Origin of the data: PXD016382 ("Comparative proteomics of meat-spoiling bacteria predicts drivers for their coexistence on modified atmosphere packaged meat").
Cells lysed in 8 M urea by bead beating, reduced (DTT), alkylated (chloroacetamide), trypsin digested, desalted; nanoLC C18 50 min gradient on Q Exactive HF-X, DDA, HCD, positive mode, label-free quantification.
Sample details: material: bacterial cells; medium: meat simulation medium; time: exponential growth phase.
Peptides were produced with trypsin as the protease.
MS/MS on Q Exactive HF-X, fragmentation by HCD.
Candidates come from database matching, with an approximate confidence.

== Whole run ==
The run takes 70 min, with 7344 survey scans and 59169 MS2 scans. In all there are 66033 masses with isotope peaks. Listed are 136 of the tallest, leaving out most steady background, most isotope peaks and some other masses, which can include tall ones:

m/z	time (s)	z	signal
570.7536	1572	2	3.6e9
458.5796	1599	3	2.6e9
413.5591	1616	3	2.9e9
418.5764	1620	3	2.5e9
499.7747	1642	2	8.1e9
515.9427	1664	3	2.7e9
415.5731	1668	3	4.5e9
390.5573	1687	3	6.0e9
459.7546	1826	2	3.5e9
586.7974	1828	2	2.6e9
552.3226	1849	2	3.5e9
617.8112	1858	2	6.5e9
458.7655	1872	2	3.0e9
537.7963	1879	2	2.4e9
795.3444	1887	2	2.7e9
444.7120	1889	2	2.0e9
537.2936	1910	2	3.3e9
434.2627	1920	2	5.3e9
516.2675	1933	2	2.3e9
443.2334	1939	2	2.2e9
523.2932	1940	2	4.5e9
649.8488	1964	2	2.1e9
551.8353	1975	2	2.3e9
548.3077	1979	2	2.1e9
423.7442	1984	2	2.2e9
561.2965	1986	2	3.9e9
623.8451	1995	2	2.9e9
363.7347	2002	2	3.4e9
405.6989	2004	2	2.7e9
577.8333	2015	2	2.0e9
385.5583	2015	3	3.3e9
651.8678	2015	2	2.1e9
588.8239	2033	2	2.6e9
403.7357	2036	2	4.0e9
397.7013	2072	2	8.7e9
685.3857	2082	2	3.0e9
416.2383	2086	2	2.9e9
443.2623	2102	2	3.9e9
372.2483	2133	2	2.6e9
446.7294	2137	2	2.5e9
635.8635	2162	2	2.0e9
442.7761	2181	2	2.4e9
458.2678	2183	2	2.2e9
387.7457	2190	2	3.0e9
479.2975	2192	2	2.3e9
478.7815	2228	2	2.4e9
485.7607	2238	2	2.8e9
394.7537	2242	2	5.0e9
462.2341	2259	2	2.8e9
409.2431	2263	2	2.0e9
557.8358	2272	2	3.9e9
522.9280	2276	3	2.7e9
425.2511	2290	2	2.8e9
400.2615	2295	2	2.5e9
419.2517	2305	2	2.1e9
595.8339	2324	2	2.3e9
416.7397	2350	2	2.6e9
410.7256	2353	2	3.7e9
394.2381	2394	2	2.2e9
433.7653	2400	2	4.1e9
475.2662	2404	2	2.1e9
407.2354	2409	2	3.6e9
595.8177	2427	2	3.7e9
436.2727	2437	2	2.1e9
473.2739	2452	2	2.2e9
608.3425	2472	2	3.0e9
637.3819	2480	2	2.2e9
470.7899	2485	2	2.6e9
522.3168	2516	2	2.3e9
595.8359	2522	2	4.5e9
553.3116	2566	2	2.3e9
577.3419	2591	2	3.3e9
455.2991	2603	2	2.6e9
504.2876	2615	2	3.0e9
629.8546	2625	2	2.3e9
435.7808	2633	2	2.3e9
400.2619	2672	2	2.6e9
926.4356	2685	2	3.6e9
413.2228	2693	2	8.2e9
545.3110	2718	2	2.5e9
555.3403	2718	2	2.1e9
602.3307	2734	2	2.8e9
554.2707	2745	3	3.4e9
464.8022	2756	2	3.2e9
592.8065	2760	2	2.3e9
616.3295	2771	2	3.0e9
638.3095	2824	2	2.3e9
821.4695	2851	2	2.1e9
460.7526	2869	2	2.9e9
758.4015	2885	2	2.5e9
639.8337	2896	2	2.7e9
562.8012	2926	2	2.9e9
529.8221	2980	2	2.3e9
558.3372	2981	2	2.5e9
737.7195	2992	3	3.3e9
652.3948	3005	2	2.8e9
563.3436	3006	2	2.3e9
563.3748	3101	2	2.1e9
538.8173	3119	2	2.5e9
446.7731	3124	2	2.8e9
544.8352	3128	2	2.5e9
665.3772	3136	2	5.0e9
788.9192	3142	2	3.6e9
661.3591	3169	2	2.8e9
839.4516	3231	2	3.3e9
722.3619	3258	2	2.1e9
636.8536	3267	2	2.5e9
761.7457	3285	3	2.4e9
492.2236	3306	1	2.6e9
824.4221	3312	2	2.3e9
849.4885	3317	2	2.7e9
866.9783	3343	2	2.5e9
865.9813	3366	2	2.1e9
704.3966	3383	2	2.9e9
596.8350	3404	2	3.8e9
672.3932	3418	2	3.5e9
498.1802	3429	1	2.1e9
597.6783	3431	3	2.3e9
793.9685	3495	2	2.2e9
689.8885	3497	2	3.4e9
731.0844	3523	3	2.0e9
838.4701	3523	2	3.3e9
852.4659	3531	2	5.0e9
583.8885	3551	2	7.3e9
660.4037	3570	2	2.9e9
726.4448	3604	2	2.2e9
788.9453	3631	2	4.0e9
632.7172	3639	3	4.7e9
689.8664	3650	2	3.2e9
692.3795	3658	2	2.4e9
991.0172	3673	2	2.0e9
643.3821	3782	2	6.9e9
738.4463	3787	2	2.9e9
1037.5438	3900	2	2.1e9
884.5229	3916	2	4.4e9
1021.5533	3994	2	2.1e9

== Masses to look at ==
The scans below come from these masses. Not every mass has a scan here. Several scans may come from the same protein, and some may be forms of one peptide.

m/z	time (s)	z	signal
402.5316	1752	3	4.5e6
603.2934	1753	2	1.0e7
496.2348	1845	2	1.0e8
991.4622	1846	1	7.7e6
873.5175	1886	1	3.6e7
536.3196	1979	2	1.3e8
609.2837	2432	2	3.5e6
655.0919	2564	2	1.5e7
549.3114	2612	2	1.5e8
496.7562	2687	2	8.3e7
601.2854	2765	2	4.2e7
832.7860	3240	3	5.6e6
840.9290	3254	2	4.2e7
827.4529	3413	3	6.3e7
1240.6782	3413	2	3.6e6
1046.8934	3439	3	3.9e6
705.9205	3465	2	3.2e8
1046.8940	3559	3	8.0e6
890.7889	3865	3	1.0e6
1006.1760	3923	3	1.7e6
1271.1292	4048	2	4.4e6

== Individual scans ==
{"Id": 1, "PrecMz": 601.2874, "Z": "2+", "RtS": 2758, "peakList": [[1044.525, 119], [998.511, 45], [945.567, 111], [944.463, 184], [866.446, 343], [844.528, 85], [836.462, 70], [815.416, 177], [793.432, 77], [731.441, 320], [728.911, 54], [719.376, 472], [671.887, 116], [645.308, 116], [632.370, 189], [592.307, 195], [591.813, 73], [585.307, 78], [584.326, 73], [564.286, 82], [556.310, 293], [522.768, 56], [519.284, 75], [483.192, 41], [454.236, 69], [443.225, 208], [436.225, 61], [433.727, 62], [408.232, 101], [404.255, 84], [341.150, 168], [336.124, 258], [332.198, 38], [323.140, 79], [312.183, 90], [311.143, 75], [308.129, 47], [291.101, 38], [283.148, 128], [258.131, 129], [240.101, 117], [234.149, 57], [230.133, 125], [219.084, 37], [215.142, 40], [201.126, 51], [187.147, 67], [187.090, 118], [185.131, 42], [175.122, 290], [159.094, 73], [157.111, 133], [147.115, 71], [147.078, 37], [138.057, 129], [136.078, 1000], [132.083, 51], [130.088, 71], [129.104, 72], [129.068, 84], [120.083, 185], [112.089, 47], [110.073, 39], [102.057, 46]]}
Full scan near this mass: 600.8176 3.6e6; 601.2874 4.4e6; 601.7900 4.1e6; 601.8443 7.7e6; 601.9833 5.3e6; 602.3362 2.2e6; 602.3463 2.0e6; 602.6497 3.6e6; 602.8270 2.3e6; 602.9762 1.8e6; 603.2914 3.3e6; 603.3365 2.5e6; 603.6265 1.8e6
Best hit: DGYFYIMHR
Confidence: 99%
Protein: GMP reductase (guaC, A0A1D2KGK5)
What each peak is: 110.073 Imm-H, 112.089 Imm-R-NH3, 120.083 Imm-F, 136.078 Imm-Y, 157.111 y1-H2O, 175.122 y1, 283.148 int YF-CO, 308.129 a3, 311.143 int YF, 312.183 y2, 336.124 b3, 433.727 y6(2+), 443.225 y3, 483.192 b4, 556.310 y4, 719.376 y5, 866.446 y6

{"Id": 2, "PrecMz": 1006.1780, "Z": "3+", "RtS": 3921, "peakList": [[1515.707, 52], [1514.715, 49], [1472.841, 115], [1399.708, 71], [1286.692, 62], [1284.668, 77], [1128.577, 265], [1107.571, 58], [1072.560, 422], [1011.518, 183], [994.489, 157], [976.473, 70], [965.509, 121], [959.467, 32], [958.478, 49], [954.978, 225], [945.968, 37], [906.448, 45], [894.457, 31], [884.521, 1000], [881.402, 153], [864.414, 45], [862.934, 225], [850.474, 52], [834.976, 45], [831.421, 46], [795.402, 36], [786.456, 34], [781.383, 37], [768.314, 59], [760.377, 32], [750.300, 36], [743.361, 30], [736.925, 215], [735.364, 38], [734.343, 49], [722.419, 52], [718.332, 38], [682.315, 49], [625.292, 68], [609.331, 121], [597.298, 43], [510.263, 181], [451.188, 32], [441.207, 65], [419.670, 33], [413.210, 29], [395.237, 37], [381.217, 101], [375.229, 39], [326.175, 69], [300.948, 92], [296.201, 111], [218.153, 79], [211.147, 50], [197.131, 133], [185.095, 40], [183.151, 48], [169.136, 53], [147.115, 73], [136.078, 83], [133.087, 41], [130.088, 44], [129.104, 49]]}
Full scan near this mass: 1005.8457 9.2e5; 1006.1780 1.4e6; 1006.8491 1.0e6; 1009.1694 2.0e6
Best hit: YADTSTELIIPSPLDDGVYDQIVEYAK with an M+1 precursor
Confidence: 99%
Protein: D-alanine--D-alanine ligase (ddl, A0A1D2KKK7)
What each peak is: 129.104 y1-H2O, 130.088 y1-NH3, 136.078 Imm-Y, 147.115 y1, 183.151 int IP-CO, 185.095 int PS, 211.147 int IP, 218.153 y2, 326.175 int PLD, 381.217 y3, 395.237 int IPSP, 413.210 int SPLD, 441.207 int PLDD, 451.188 b4, 510.263 y4, 597.298 int PLDDGV, 609.331 y5, 625.292 int PSPLDD, 722.419 y6, 750.300 b7-H2O, 768.314 b7, 850.474 y7, 862.934 y15(2+), 881.402 b8, 906.448 y16(2+), 945.968 y17-H2O(2+), 954.978 y17(2+), 965.509 y8, 976.473 b9-H2O, 994.489 b9, 1011.518 y18(2+), 1107.571 b10, 1128.577 y9, 1284.668 y11, 1399.708 y12, 1514.715 y13, 1515.707 y13+i

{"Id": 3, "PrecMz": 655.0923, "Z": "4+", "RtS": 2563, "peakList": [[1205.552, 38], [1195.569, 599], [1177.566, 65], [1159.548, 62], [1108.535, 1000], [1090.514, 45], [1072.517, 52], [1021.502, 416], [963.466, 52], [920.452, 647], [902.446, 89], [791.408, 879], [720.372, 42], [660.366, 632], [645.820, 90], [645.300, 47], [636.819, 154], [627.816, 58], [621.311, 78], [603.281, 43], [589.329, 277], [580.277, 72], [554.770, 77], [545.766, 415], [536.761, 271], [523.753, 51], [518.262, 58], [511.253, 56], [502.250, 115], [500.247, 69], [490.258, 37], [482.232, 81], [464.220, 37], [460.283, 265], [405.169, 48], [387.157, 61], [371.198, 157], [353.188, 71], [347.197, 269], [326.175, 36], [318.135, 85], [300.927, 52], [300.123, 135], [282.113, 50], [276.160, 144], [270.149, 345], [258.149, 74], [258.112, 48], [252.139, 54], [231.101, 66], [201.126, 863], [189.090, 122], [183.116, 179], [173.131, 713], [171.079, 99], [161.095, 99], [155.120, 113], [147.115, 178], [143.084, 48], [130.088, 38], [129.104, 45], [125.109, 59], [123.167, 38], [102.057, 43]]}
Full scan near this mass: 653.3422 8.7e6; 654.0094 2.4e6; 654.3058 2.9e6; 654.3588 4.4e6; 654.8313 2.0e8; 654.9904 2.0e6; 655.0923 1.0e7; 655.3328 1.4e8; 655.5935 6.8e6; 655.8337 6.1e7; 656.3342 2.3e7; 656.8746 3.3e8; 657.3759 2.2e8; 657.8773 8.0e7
Best hit: unassigned

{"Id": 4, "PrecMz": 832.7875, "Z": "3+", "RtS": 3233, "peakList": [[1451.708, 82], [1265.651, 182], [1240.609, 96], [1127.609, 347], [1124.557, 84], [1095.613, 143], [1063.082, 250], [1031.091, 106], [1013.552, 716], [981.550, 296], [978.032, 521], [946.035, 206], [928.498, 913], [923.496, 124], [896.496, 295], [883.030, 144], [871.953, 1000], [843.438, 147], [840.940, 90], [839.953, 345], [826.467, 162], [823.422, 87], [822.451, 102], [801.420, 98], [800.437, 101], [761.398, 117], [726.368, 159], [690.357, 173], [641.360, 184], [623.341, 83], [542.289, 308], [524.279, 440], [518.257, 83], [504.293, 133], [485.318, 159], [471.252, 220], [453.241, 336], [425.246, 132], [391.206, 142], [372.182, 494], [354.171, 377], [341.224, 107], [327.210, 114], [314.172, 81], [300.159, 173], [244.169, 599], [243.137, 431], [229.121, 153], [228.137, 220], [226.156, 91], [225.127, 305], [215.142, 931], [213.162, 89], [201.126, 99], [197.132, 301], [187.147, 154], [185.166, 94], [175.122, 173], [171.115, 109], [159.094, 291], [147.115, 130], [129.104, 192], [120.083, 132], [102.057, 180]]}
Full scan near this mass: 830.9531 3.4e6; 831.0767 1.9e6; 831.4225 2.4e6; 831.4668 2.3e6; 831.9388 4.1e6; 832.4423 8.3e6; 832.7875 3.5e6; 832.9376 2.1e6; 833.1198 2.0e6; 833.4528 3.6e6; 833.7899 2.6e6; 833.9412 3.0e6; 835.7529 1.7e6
Best hit: EIEVAVLGNERPEVSLAGEIM[+15.9949]PK
Confidence: 99%
Protein: D-alanine--D-alanine ligase (ddl, A0A1D2KKK7)
What each peak is: 102.057 a1, 129.104 y1-H2O, 147.115 y1, 171.115 int VA, 185.166 int VL-CO, 201.126 int SL, 213.162 int VL, 215.142 a2, 225.127 b2-H2O, 226.156 y2-H2O, 229.121 int EV, 243.137 b2, 244.169 y2, 300.159 int EVA, 327.210 y3-CH4SO, 341.224 int AVLG, 354.171 b3-H2O, 372.182 b3, 391.206 y3, 453.241 b4-H2O, 471.252 b4, 504.293 y4, 524.279 b5-H2O, 542.289 b5, 641.360 b6, 690.357 y6, 761.398 y7, 839.953 y16-CH4SO(2+), 843.438 y15(2+), 871.953 y16(2+), 896.496 y17-CH4SO(2+), 923.496 b18-H2O(2+), 928.498 y17(2+), 946.035 y18-CH4SO(2+), 978.032 y18(2+), 981.550 y19-CH4SO(2+), 1013.552 y19(2+), 1031.091 y20-CH4SO(2+), 1063.082 y20(2+), 1095.613 y21-CH4SO(2+), 1127.609 y21(2+)

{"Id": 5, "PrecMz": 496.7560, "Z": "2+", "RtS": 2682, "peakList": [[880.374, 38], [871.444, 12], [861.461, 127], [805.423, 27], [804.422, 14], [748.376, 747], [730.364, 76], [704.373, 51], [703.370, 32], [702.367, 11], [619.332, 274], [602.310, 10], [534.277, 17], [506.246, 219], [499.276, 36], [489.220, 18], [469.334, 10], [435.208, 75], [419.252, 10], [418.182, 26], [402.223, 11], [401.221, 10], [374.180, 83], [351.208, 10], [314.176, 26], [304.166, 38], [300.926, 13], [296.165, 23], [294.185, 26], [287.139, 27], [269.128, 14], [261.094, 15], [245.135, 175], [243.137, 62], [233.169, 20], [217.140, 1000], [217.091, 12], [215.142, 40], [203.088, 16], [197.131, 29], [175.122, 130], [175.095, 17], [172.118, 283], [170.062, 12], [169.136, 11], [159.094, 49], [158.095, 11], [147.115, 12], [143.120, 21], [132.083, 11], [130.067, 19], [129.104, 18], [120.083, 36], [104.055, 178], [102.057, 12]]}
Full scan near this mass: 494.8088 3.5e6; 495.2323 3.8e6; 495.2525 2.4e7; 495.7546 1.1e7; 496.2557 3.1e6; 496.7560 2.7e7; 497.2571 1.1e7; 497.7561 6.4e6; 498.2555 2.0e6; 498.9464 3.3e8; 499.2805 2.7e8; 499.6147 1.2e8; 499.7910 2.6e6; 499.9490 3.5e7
Best hit: MIELAMER
Confidence: 99%
Protein: D-alanine--D-alanine ligase (ddl, A0A1D2KKK7)
What each peak is: 102.057 Imm-E, 104.055 Imm-M, 158.095 y1-NH3, 175.122 y1, 203.088 int AM, 215.142 int IE-CO, 217.140 a2, 243.137 int IE, 245.135 b2, 261.094 int ME, 287.139 y2-NH3, 296.165 int ELA-H2O, 304.166 y2, 314.176 int ELA, 374.180 b3, 418.182 y3-NH3, 435.208 y3, 489.220 y4-NH3, 506.246 y4, 602.310 y5-NH3, 619.332 y5, 730.364 y6-H2O, 748.376 y6, 861.461 y7

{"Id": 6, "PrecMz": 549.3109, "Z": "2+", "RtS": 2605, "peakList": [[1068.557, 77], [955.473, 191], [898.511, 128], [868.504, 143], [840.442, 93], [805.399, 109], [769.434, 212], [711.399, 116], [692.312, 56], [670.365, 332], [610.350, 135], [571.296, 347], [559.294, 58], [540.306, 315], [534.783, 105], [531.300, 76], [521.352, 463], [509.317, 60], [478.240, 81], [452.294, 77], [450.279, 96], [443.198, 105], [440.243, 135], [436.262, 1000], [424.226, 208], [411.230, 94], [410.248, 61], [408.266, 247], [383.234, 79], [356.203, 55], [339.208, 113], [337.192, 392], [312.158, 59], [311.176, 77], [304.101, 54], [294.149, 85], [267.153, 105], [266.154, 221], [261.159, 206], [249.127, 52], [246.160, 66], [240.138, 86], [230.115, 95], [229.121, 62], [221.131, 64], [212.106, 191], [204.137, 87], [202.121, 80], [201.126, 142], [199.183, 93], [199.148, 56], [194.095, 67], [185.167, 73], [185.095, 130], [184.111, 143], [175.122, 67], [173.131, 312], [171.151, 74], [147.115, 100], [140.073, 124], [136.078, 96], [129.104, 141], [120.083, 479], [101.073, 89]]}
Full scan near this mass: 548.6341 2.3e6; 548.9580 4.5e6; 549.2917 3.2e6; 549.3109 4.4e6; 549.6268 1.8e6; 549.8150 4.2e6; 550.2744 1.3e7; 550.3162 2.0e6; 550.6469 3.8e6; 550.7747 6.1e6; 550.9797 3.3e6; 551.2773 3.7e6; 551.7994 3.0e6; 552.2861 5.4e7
Best hit: QTVVVFYGGK
Confidence: 99%
Protein: D-alanine--D-alanine ligase (ddl, A0A1D2KKK7)
What each peak is: 101.073 a1, 120.083 Imm-F, 129.104 y1-H2O, 136.078 Imm-Y, 147.115 y1, 202.121 a2, 204.137 y2, 212.106 b2-H2O, 230.115 b2, 261.159 y3, 311.176 b3-H2O, 312.158 b3-NH3, 410.248 b4-H2O, 411.230 b4-NH3, 424.226 y4, 509.317 b5-H2O, 540.306 prec-H2O(2+), 571.296 y5, 670.365 y6, 769.434 y7, 868.504 y8

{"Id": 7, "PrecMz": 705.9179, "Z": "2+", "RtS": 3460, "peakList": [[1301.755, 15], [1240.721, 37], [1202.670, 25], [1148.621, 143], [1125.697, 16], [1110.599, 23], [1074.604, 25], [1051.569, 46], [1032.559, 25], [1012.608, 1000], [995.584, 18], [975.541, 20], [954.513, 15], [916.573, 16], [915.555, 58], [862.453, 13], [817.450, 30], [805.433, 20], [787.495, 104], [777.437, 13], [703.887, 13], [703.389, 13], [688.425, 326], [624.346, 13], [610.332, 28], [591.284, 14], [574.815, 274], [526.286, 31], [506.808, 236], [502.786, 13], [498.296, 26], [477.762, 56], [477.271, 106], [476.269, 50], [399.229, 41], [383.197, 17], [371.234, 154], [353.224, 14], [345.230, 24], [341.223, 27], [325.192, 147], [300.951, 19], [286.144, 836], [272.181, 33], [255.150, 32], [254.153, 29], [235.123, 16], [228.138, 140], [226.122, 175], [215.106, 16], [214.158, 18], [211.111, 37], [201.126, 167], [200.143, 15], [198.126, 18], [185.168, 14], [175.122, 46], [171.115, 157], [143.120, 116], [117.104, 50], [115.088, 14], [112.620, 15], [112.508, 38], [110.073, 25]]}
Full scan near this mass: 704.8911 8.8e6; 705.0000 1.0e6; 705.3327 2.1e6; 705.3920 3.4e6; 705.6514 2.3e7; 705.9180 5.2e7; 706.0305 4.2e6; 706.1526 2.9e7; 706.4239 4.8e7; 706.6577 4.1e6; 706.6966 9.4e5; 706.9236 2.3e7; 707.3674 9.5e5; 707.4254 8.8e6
Best hit: AVDIPQVPFVAVR
Confidence: 99%
Protein: D-alanine--D-alanine ligase (ddl, A0A1D2KKK7)
What each peak is: 143.120 a2, 171.115 b2, 175.122 y1, 198.126 int PQ-CO, 215.106 int VD, 226.122 int PQ, 286.144 b3, 325.192 int PQV, 345.230 y3, 371.234 a4, 399.229 b4, 498.296 y9-NH3(2+), 506.808 y9(2+), 624.346 b6, 688.425 y6, 787.495 y7, 915.555 y8, 995.584 y9-NH3, 1012.608 y9, 1125.697 y10, 1240.721 y11
Likely also present: VQIVSDHGPVIGVIASVPPHLLSEAER (4+, m/z 705.65): 228.138 b2, 341.223 b3, 591.284 y5, 817.450 y7, 954.513 y8, 1032.559 b10, 1051.569 y9, 1148.621 y10, 1202.670 b12

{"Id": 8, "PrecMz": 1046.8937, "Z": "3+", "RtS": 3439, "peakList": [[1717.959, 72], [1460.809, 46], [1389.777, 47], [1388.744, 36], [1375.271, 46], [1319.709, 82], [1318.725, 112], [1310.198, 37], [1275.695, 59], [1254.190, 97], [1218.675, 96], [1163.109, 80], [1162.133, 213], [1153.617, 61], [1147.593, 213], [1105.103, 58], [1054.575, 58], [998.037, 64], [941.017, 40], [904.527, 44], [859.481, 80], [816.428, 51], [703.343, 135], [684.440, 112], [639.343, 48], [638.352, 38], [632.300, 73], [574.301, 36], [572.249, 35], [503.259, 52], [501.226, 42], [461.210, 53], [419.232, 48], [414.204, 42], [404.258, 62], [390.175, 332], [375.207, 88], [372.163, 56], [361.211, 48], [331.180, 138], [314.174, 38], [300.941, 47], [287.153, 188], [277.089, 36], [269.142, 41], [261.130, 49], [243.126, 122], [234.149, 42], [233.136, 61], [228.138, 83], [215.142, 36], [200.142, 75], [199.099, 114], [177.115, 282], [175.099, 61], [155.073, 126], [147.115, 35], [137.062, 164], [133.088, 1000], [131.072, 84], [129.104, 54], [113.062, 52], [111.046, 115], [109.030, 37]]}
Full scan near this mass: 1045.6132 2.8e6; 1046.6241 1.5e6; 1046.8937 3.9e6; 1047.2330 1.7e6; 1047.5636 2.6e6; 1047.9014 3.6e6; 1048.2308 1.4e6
Best hit: LEM[+15.9949]IEAINTLNYPVFVKPANMGSSVGISK
Confidence: 98%
Protein: D-alanine--D-alanine ligase (ddl, A0A1D2KKK7)
What each peak is: 129.104 y1-H2O, 147.115 y1, 215.142 a2, 234.149 y2, 314.174 int IEA, 372.163 b3-H2O, 390.175 b3, 404.258 y4, 461.210 int M[+15.9949]IEA, 503.259 b4, 574.301 y12(2+), 632.300 b5, 638.352 y13(2+), 639.343 b6-CH4SO, 703.343 b6, 816.428 b7, 859.481 y17(2+), 941.017 y18(2+), 998.037 y19(2+), 1054.575 y20(2+), 1105.103 y21(2+), 1147.593 y12, 1153.617 y22-NH3(2+), 1162.133 y22(2+), 1218.675 y23(2+), 1254.190 y24(2+), 1275.695 y13, 1310.198 y25-NH3(2+), 1318.725 y25(2+), 1375.271 y26(2+), 1717.959 y17

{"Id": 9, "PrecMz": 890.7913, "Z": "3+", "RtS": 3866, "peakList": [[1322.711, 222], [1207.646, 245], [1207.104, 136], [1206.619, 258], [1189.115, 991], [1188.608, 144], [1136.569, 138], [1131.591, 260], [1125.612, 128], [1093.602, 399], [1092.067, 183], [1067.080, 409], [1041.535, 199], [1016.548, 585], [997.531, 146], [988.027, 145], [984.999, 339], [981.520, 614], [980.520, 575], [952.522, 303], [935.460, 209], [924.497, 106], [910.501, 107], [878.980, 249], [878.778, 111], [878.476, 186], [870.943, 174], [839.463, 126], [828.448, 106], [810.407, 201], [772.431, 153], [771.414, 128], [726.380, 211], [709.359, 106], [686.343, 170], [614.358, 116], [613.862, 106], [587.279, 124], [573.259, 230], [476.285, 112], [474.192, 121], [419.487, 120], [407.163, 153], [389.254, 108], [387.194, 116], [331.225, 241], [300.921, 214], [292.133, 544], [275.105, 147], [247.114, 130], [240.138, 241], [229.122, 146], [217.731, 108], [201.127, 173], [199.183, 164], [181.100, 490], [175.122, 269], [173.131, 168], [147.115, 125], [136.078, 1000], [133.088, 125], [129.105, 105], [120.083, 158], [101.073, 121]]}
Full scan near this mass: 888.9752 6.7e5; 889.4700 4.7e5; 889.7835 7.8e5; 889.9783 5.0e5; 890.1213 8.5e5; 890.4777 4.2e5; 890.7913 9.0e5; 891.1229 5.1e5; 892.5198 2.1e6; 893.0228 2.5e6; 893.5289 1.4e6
Best hit: GSLNDTLVEMQQDLQSAISYSGGKK with an M+1 precursor
Confidence: 95%
Protein: GMP reductase (guaC, A0A1D2KGK5)
What each peak is: 101.073 Imm-Q, 129.105 y1-H2O, 136.078 Imm-Y, 147.115 y1, 240.138 b3-H2O, 389.254 y4, 476.285 y5, 709.359 y7-NH3, 726.380 y7, 839.463 y8, 870.943 y16(2+), 910.501 y9, 935.460 y17(2+), 980.520 y10-NH3, 981.520 y10-NH3+i, 984.999 y18(2+), 997.531 y10, 1041.535 y19(2+), 1092.067 y20(2+), 1125.612 y11, 1206.619 y22(2+)

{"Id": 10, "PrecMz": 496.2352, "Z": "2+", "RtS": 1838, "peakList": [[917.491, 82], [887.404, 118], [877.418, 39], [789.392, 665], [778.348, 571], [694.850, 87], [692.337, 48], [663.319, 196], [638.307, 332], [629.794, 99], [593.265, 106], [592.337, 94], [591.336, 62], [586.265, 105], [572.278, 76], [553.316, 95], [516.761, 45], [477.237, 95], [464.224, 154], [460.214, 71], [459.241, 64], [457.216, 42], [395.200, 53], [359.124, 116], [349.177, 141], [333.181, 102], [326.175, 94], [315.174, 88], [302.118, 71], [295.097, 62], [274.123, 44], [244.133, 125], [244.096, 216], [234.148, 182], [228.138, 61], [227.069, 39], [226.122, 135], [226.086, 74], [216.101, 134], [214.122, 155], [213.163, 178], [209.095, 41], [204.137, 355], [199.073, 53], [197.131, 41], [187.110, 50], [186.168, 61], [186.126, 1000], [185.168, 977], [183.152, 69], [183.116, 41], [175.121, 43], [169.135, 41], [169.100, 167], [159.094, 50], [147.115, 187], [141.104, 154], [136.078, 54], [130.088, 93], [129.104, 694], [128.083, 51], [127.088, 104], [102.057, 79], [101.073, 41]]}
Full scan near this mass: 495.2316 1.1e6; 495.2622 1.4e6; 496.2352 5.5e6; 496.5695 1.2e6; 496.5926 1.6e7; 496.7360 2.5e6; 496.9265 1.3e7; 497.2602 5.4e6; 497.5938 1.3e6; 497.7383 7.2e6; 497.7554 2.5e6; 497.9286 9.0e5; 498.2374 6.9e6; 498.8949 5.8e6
Best hit: NVDWQDSK
Confidence: 99%
Protein: D-alanine--D-alanine ligase (ddl, A0A1D2KKK7)
What each peak is: 101.073 Imm-Q, 129.104 y1-H2O, 130.088 y1-NH3, 147.115 y1, 159.094 Imm-W, 186.126 a2, 214.122 b2, 234.148 y2, 349.177 y3, 460.214 y4-NH3, 477.237 y4, 663.319 y5, 778.348 y6, 877.418 y7

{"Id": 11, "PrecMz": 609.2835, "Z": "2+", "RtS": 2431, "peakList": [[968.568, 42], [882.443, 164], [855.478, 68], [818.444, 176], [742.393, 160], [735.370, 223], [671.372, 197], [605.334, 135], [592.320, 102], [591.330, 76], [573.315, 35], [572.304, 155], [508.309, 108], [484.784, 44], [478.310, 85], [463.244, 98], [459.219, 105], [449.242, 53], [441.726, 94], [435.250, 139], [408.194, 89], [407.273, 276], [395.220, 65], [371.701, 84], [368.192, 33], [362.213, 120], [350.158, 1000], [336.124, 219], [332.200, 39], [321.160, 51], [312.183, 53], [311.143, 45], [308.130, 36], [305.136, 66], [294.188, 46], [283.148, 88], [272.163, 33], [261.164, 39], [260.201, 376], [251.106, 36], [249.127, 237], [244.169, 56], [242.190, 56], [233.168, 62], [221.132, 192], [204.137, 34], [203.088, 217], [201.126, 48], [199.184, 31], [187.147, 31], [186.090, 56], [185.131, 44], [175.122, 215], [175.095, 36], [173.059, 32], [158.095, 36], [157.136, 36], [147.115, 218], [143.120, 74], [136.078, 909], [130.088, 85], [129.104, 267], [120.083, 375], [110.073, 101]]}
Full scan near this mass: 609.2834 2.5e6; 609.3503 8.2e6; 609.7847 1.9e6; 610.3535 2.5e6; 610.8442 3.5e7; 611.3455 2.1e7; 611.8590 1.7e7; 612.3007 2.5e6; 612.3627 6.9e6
Against scan 1, the neutral mass is about 15.99 Da heavier. Shared peaks include that scan's b3, y1 and y2. Moved by the same mass, divided by the ion's charge: scan 1's y3 to 459.219, y4 to 572.304, y5 to 735.370, y6 to 882.443, y6(2+) to 441.726.
Best hit: DGYFYIM[+15.9949]HR
Confidence: 99%
Protein: GMP reductase (guaC, A0A1D2KGK5)
What each peak is: 110.073 Imm-H, 120.083 Imm-F, 136.078 Imm-Y, 158.095 y1-NH3, 173.059 b2, 175.122 y1, 308.130 a3, 312.183 y2, 336.124 b3, 368.192 y5(2+), 395.220 y3-CH4SO, 441.726 y6(2+), 459.219 y3, 508.309 y4-CH4SO, 572.304 y4, 671.372 y5-CH4SO, 735.370 y5, 818.444 y6-CH4SO, 882.443 y6

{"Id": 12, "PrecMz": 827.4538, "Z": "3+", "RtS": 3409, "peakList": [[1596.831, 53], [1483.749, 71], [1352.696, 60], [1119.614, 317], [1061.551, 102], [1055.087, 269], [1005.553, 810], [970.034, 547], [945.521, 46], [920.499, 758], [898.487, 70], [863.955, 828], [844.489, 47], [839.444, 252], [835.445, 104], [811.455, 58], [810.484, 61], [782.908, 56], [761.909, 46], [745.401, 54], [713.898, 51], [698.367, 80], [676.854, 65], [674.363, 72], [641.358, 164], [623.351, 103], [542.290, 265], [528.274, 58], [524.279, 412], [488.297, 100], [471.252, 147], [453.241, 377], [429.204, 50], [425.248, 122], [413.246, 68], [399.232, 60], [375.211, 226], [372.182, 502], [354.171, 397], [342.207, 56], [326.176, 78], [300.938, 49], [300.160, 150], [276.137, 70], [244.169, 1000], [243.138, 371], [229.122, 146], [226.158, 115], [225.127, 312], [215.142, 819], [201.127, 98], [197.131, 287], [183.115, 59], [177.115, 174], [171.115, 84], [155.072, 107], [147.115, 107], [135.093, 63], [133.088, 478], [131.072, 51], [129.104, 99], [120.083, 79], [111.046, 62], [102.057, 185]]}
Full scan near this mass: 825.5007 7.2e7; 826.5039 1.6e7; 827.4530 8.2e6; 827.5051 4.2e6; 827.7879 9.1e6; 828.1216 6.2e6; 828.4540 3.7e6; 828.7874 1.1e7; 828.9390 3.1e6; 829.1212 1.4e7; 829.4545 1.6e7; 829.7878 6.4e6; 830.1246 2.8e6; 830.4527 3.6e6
Compared with scan 4, this peptide measures about 16.00 Da lighter. Recurring here: scan 4's b2, b3, b4, b5, b6, y1 and y2. Shifted by that mass, divided by the ion's charge: that scan's y3 to 375.211, y4 to 488.297, y6 to 674.363, y7 to 745.401, y15(2+) to 835.445.
Best hit: EIEVAVLGNERPEVSLAGEIMPK
Confidence: 99%
Protein: D-alanine--D-alanine ligase (ddl, A0A1D2KKK7)
What each peak is: 102.057 a1, 129.104 y1-H2O, 147.115 y1, 171.115 int VA, 183.115 int SL-H2O, 201.127 int SL, 215.142 a2, 225.127 b2-H2O, 226.158 y2-H2O, 229.122 int EV, 243.138 b2, 244.169 y2, 300.160 int EVA, 326.176 int PEV, 342.207 int IEV, 354.171 b3-H2O, 372.182 b3, 375.211 y3, 399.232 int EVAV, 413.246 int IEVA, 453.241 b4-H2O, 471.252 b4, 488.297 y4, 524.279 b5-H2O, 542.290 b5, 623.351 b6-H2O, 641.358 b6, 674.363 y6, 713.898 y13(2+), 745.401 y7, 835.445 y15(2+), 863.955 y16(2+), 920.499 y17(2+), 945.521 y9, 970.034 y18(2+), 1005.553 y19(2+), 1055.087 y20(2+), 1119.614 y21(2+)

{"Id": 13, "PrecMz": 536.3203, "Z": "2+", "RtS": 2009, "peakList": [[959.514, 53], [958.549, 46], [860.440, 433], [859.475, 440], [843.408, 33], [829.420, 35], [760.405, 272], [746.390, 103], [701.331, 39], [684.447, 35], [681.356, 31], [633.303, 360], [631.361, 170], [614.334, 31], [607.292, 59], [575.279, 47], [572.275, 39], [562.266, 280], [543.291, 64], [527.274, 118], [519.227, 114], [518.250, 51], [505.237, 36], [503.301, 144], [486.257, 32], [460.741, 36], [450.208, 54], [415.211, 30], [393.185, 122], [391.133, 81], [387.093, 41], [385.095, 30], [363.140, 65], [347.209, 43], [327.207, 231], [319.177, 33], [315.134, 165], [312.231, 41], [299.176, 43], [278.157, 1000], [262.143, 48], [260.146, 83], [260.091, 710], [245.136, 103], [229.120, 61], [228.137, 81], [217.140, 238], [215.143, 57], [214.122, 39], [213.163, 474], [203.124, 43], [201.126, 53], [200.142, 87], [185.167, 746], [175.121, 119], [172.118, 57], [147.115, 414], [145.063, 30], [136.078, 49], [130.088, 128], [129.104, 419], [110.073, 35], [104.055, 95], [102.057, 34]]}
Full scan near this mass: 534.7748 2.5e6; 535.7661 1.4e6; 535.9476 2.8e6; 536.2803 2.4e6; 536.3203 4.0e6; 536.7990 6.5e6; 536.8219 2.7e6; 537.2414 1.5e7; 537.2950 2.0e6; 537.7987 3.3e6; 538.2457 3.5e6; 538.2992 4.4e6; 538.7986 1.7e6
Best hit: IVVEQGVTAR
Confidence: 99%
Protein: D-alanine--D-alanine ligase (ddl, A0A1D2KKK7)
What each peak is: 102.057 Imm-E, 175.121 y1, 185.167 a2, 213.163 b2, 312.231 b3, 315.134 int EQG, 347.209 y3, 503.301 y5, 614.334 y6-NH3, 631.361 y6, 760.405 y7, 859.475 y8, 958.549 y9

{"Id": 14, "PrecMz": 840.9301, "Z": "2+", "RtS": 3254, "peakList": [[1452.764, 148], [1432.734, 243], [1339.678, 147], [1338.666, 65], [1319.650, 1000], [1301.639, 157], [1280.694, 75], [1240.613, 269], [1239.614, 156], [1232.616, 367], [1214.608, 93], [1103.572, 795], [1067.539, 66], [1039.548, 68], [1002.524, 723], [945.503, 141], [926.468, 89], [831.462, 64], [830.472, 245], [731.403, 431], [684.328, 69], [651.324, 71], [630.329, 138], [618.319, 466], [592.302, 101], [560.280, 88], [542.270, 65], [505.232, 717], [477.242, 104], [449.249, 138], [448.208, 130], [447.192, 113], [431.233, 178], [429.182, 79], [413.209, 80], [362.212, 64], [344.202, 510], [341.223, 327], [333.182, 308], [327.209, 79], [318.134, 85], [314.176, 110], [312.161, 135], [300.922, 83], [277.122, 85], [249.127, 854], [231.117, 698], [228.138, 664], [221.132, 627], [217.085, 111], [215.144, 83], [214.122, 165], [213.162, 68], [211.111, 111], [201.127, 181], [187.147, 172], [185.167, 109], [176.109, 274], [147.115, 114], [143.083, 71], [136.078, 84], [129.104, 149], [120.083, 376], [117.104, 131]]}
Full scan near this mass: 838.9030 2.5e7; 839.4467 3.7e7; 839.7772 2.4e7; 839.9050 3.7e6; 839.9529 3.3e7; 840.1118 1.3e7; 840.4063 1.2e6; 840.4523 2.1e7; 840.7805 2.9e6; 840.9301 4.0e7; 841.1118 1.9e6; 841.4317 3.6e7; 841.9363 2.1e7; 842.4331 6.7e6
Best hit: FTISETGDVLLGDGEK
Confidence: 99%
Protein: D-alanine--D-alanine ligase (ddl, A0A1D2KKK7)
What each peak is: 120.083 Imm-F, 129.104 y1-H2O, 147.115 y1, 185.167 int VL-CO, 187.147 int TI-CO, 201.127 int IS, 213.162 int VL, 215.144 int TI, 217.085 int SE, 221.132 a2, 231.117 b2-H2O, 249.127 b2, 318.134 int SET, 333.182 y3, 344.202 b3-H2O, 362.212 b3, 431.233 b4-H2O, 448.208 y4, 449.249 b4, 505.232 y5, 560.280 b5-H2O, 618.319 y6, 651.324 y13-H2O(2+), 731.403 y7, 830.472 y8, 945.503 y9, 1002.524 y10, 1103.572 y11, 1214.608 y12-H2O, 1232.616 y12, 1301.639 y13-H2O, 1319.650 y13, 1432.734 y14

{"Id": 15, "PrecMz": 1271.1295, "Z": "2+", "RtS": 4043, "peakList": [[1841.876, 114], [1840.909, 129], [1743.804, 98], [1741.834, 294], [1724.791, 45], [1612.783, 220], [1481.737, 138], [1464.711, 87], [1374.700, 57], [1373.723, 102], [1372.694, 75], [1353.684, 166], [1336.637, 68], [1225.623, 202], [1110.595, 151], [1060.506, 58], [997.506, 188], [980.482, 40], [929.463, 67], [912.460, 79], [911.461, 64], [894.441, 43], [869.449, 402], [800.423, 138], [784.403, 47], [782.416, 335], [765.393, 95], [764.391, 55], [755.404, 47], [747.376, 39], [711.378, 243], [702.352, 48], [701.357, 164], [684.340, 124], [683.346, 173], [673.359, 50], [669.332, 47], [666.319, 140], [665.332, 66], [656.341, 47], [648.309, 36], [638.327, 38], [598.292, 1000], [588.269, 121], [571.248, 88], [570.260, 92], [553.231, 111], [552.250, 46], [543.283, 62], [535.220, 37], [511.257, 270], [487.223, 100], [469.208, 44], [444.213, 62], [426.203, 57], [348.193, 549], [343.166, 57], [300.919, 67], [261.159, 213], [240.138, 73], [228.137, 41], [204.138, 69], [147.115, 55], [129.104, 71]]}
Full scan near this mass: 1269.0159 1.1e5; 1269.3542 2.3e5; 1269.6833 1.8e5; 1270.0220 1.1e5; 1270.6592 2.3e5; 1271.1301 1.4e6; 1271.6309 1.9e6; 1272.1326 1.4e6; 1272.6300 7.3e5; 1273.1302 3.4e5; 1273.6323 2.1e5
Best hit: GSLNDTLVEMQQDLQSAISYSGGK
Confidence: 99%
Protein: GMP reductase (guaC, A0A1D2KGK5)
What each peak is: 129.104 y1-H2O, 147.115 y1, 204.138 y2, 228.137 int LN, 240.138 b3-H2O, 261.159 y3, 343.166 int LND, 348.193 y4, 444.213 int LNDT, 469.208 b5-H2O, 487.223 b5, 511.257 y5, 570.260 b6-H2O, 571.248 b6-NH3, 588.269 b6, 598.292 y6, 673.359 a7, 683.346 b7-H2O, 701.357 b7, 711.378 y7, 765.393 y8-NH3, 782.416 y8, 800.423 b8, 869.449 y9, 911.461 b9-H2O, 929.463 b9, 980.482 y10-NH3, 997.506 y10, 1060.506 b10, 1110.595 y11, 1225.623 y12, 1353.684 y13, 1464.711 y14-NH3, 1481.737 y14, 1612.783 y15, 1724.791 y16-NH3, 1741.834 y16, 1840.909 y17

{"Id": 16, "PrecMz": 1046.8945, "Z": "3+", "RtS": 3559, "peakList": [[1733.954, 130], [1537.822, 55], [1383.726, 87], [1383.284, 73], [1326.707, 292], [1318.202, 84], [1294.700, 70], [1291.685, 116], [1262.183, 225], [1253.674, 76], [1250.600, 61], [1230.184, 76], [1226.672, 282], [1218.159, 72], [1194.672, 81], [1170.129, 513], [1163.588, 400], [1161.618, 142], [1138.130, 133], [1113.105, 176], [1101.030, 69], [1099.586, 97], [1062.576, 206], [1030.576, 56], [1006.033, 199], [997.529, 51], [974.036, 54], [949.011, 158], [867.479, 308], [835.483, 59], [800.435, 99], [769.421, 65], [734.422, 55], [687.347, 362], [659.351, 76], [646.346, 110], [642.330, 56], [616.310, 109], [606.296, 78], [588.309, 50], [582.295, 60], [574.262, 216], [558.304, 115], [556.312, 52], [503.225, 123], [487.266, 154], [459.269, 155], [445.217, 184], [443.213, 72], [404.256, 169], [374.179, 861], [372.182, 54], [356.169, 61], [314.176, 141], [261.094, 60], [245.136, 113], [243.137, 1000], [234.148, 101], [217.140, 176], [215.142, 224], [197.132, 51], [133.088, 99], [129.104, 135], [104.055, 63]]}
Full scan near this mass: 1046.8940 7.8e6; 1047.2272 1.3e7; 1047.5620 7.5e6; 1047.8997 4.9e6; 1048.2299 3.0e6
Best hit: LEMIEAINTLNYPVFVKPANM[+15.9949]GSSVGISK
Confidence: 99%
Protein: D-alanine--D-alanine ligase (ddl, A0A1D2KKK7)
What each peak is: 104.055 Imm-M, 129.104 y1-H2O, 197.132 int PV, 215.142 a2, 217.140 int MI-CO, 234.148 y2, 243.137 b2, 245.136 int MI, 261.094 int EM, 314.176 int IEA, 356.169 b3-H2O, 374.179 b3, 404.256 y4, 445.217 int MIEA, 459.269 a4, 487.266 b4, 503.225 int EMIE, 582.295 y12(2+), 616.310 b5, 646.346 y13(2+), 659.351 a6, 687.347 b6, 734.422 y8, 769.421 y15(2+), 800.435 b7, 835.483 y17-CH4SO(2+), 867.479 y17(2+), 949.011 y18(2+), 974.036 y19-CH4SO(2+), 1006.033 y19(2+), 1030.576 y20-CH4SO(2+), 1062.576 y20(2+), 1099.586 y12-CH4SO, 1113.105 y21(2+), 1138.130 y22-CH4SO(2+), 1161.618 y22-NH3(2+), 1163.588 y12, 1170.129 y22(2+), 1194.672 y23-CH4SO(2+), 1218.159 y23-NH3(2+), 1226.672 y23(2+), 1230.184 y24-CH4SO(2+), 1253.674 y24-NH3(2+), 1262.183 y24(2+), 1291.685 y13, 1294.700 y25-CH4SO(2+), 1318.202 y25-NH3(2+), 1326.707 y25(2+), 1537.822 y15, 1733.954 y17

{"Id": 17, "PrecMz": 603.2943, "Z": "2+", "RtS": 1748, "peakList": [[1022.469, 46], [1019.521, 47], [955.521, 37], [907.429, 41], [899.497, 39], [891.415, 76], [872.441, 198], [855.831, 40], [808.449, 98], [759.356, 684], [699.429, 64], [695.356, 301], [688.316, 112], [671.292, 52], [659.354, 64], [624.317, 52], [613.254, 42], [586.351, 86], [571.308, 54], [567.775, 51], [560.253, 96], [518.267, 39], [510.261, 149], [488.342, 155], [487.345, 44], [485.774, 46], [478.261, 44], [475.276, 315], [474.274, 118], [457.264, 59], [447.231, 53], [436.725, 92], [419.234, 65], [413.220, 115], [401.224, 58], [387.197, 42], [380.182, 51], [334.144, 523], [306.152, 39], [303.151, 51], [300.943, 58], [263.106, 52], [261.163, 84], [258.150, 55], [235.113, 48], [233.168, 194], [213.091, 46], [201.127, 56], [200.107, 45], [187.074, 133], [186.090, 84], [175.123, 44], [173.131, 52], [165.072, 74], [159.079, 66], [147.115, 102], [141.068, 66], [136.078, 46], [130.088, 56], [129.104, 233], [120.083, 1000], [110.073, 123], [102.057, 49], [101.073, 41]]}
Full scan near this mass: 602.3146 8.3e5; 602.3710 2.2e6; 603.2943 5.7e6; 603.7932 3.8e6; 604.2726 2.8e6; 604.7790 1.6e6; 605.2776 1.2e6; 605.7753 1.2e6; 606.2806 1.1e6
Best hit: ADFIAQM[+15.9949]HEK
Confidence: 99%
Protein: GMP reductase (guaC, A0A1D2KGK5)
What each peak is: 101.073 Imm-Q, 102.057 Imm-E, 110.073 Imm-H, 120.083 Imm-F, 129.104 y1-H2O, 130.088 y1-NH3, 147.115 y1, 159.079 a2, 187.074 b2, 200.107 int AQ, 233.168 int FI-CO, 235.113 int DF-CO, 258.150 y2-H2O, 261.163 int FI, 263.106 int DF, 306.152 a3, 334.144 b3, 380.182 y6(2+), 413.220 y3, 419.234 a4, 436.725 y7(2+), 447.231 b4, 478.261 y8-CH4SO(2+), 510.261 y8(2+), 518.267 b5, 560.253 y4, 567.775 y9(2+), 624.317 y5-CH4SO, 671.292 y5-NH3, 688.316 y5, 695.356 y6-CH4SO, 759.356 y6, 872.441 y7, 1019.521 y8

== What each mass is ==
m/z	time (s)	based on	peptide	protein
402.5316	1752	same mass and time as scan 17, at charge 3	ADFIAQM[+15.9949]HEK	guaC
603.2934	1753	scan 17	ADFIAQM[+15.9949]HEK	guaC
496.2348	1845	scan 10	NVDWQDSK	ddl
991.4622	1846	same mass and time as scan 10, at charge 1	NVDWQDSK	ddl
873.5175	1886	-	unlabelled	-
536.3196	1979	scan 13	IVVEQGVTAR	ddl
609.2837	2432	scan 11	DGYFYIM[+15.9949]HR	guaC
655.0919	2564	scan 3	unlabelled	-
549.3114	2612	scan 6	QTVVVFYGGK	ddl
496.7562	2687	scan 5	MIELAMER	ddl
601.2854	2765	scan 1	DGYFYIMHR	guaC
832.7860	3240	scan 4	EIEVAVLGNERPEVSLAGEIM[+15.9949]PK	ddl
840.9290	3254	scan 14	FTISETGDVLLGDGEK	ddl
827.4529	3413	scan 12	EIEVAVLGNERPEVSLAGEIMPK	ddl
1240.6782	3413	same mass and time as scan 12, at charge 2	EIEVAVLGNERPEVSLAGEIMPK	ddl
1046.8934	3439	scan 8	LEM[+15.9949]IEAINTLNYPVFVKPANMGSSVGISK	ddl
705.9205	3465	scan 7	AVDIPQVPFVAVR	ddl
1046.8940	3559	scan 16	LEMIEAINTLNYPVFVKPANM[+15.9949]GSSVGISK	ddl
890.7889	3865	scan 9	GSLNDTLVEMQQDLQSAISYSGGKK with an M+1 precursor	guaC
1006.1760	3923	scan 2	YADTSTELIIPSPLDDGVYDQIVEYAK with an M+1 precursor	ddl
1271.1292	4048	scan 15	GSLNDTLVEMQQDLQSAISYSGGK	guaC

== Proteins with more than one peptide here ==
- Scans 1, 9, 11, 15 and 17: 4 peptides of GMP reductase (guaC, A0A1D2KGK5). These scans cover residues 60-68, 75-84 and 280-304 of its 324 residues.
- Scans 2, 4, 5, 6, 7, 8, 10, 12, 13, 14 and 16: 9 peptides of D-alanine--D-alanine ligase (ddl, A0A1D2KKK7). These scans cover residues 3-12, 66-81, 150-199, 220-252, 265-291 and 350-357 of its 369 residues.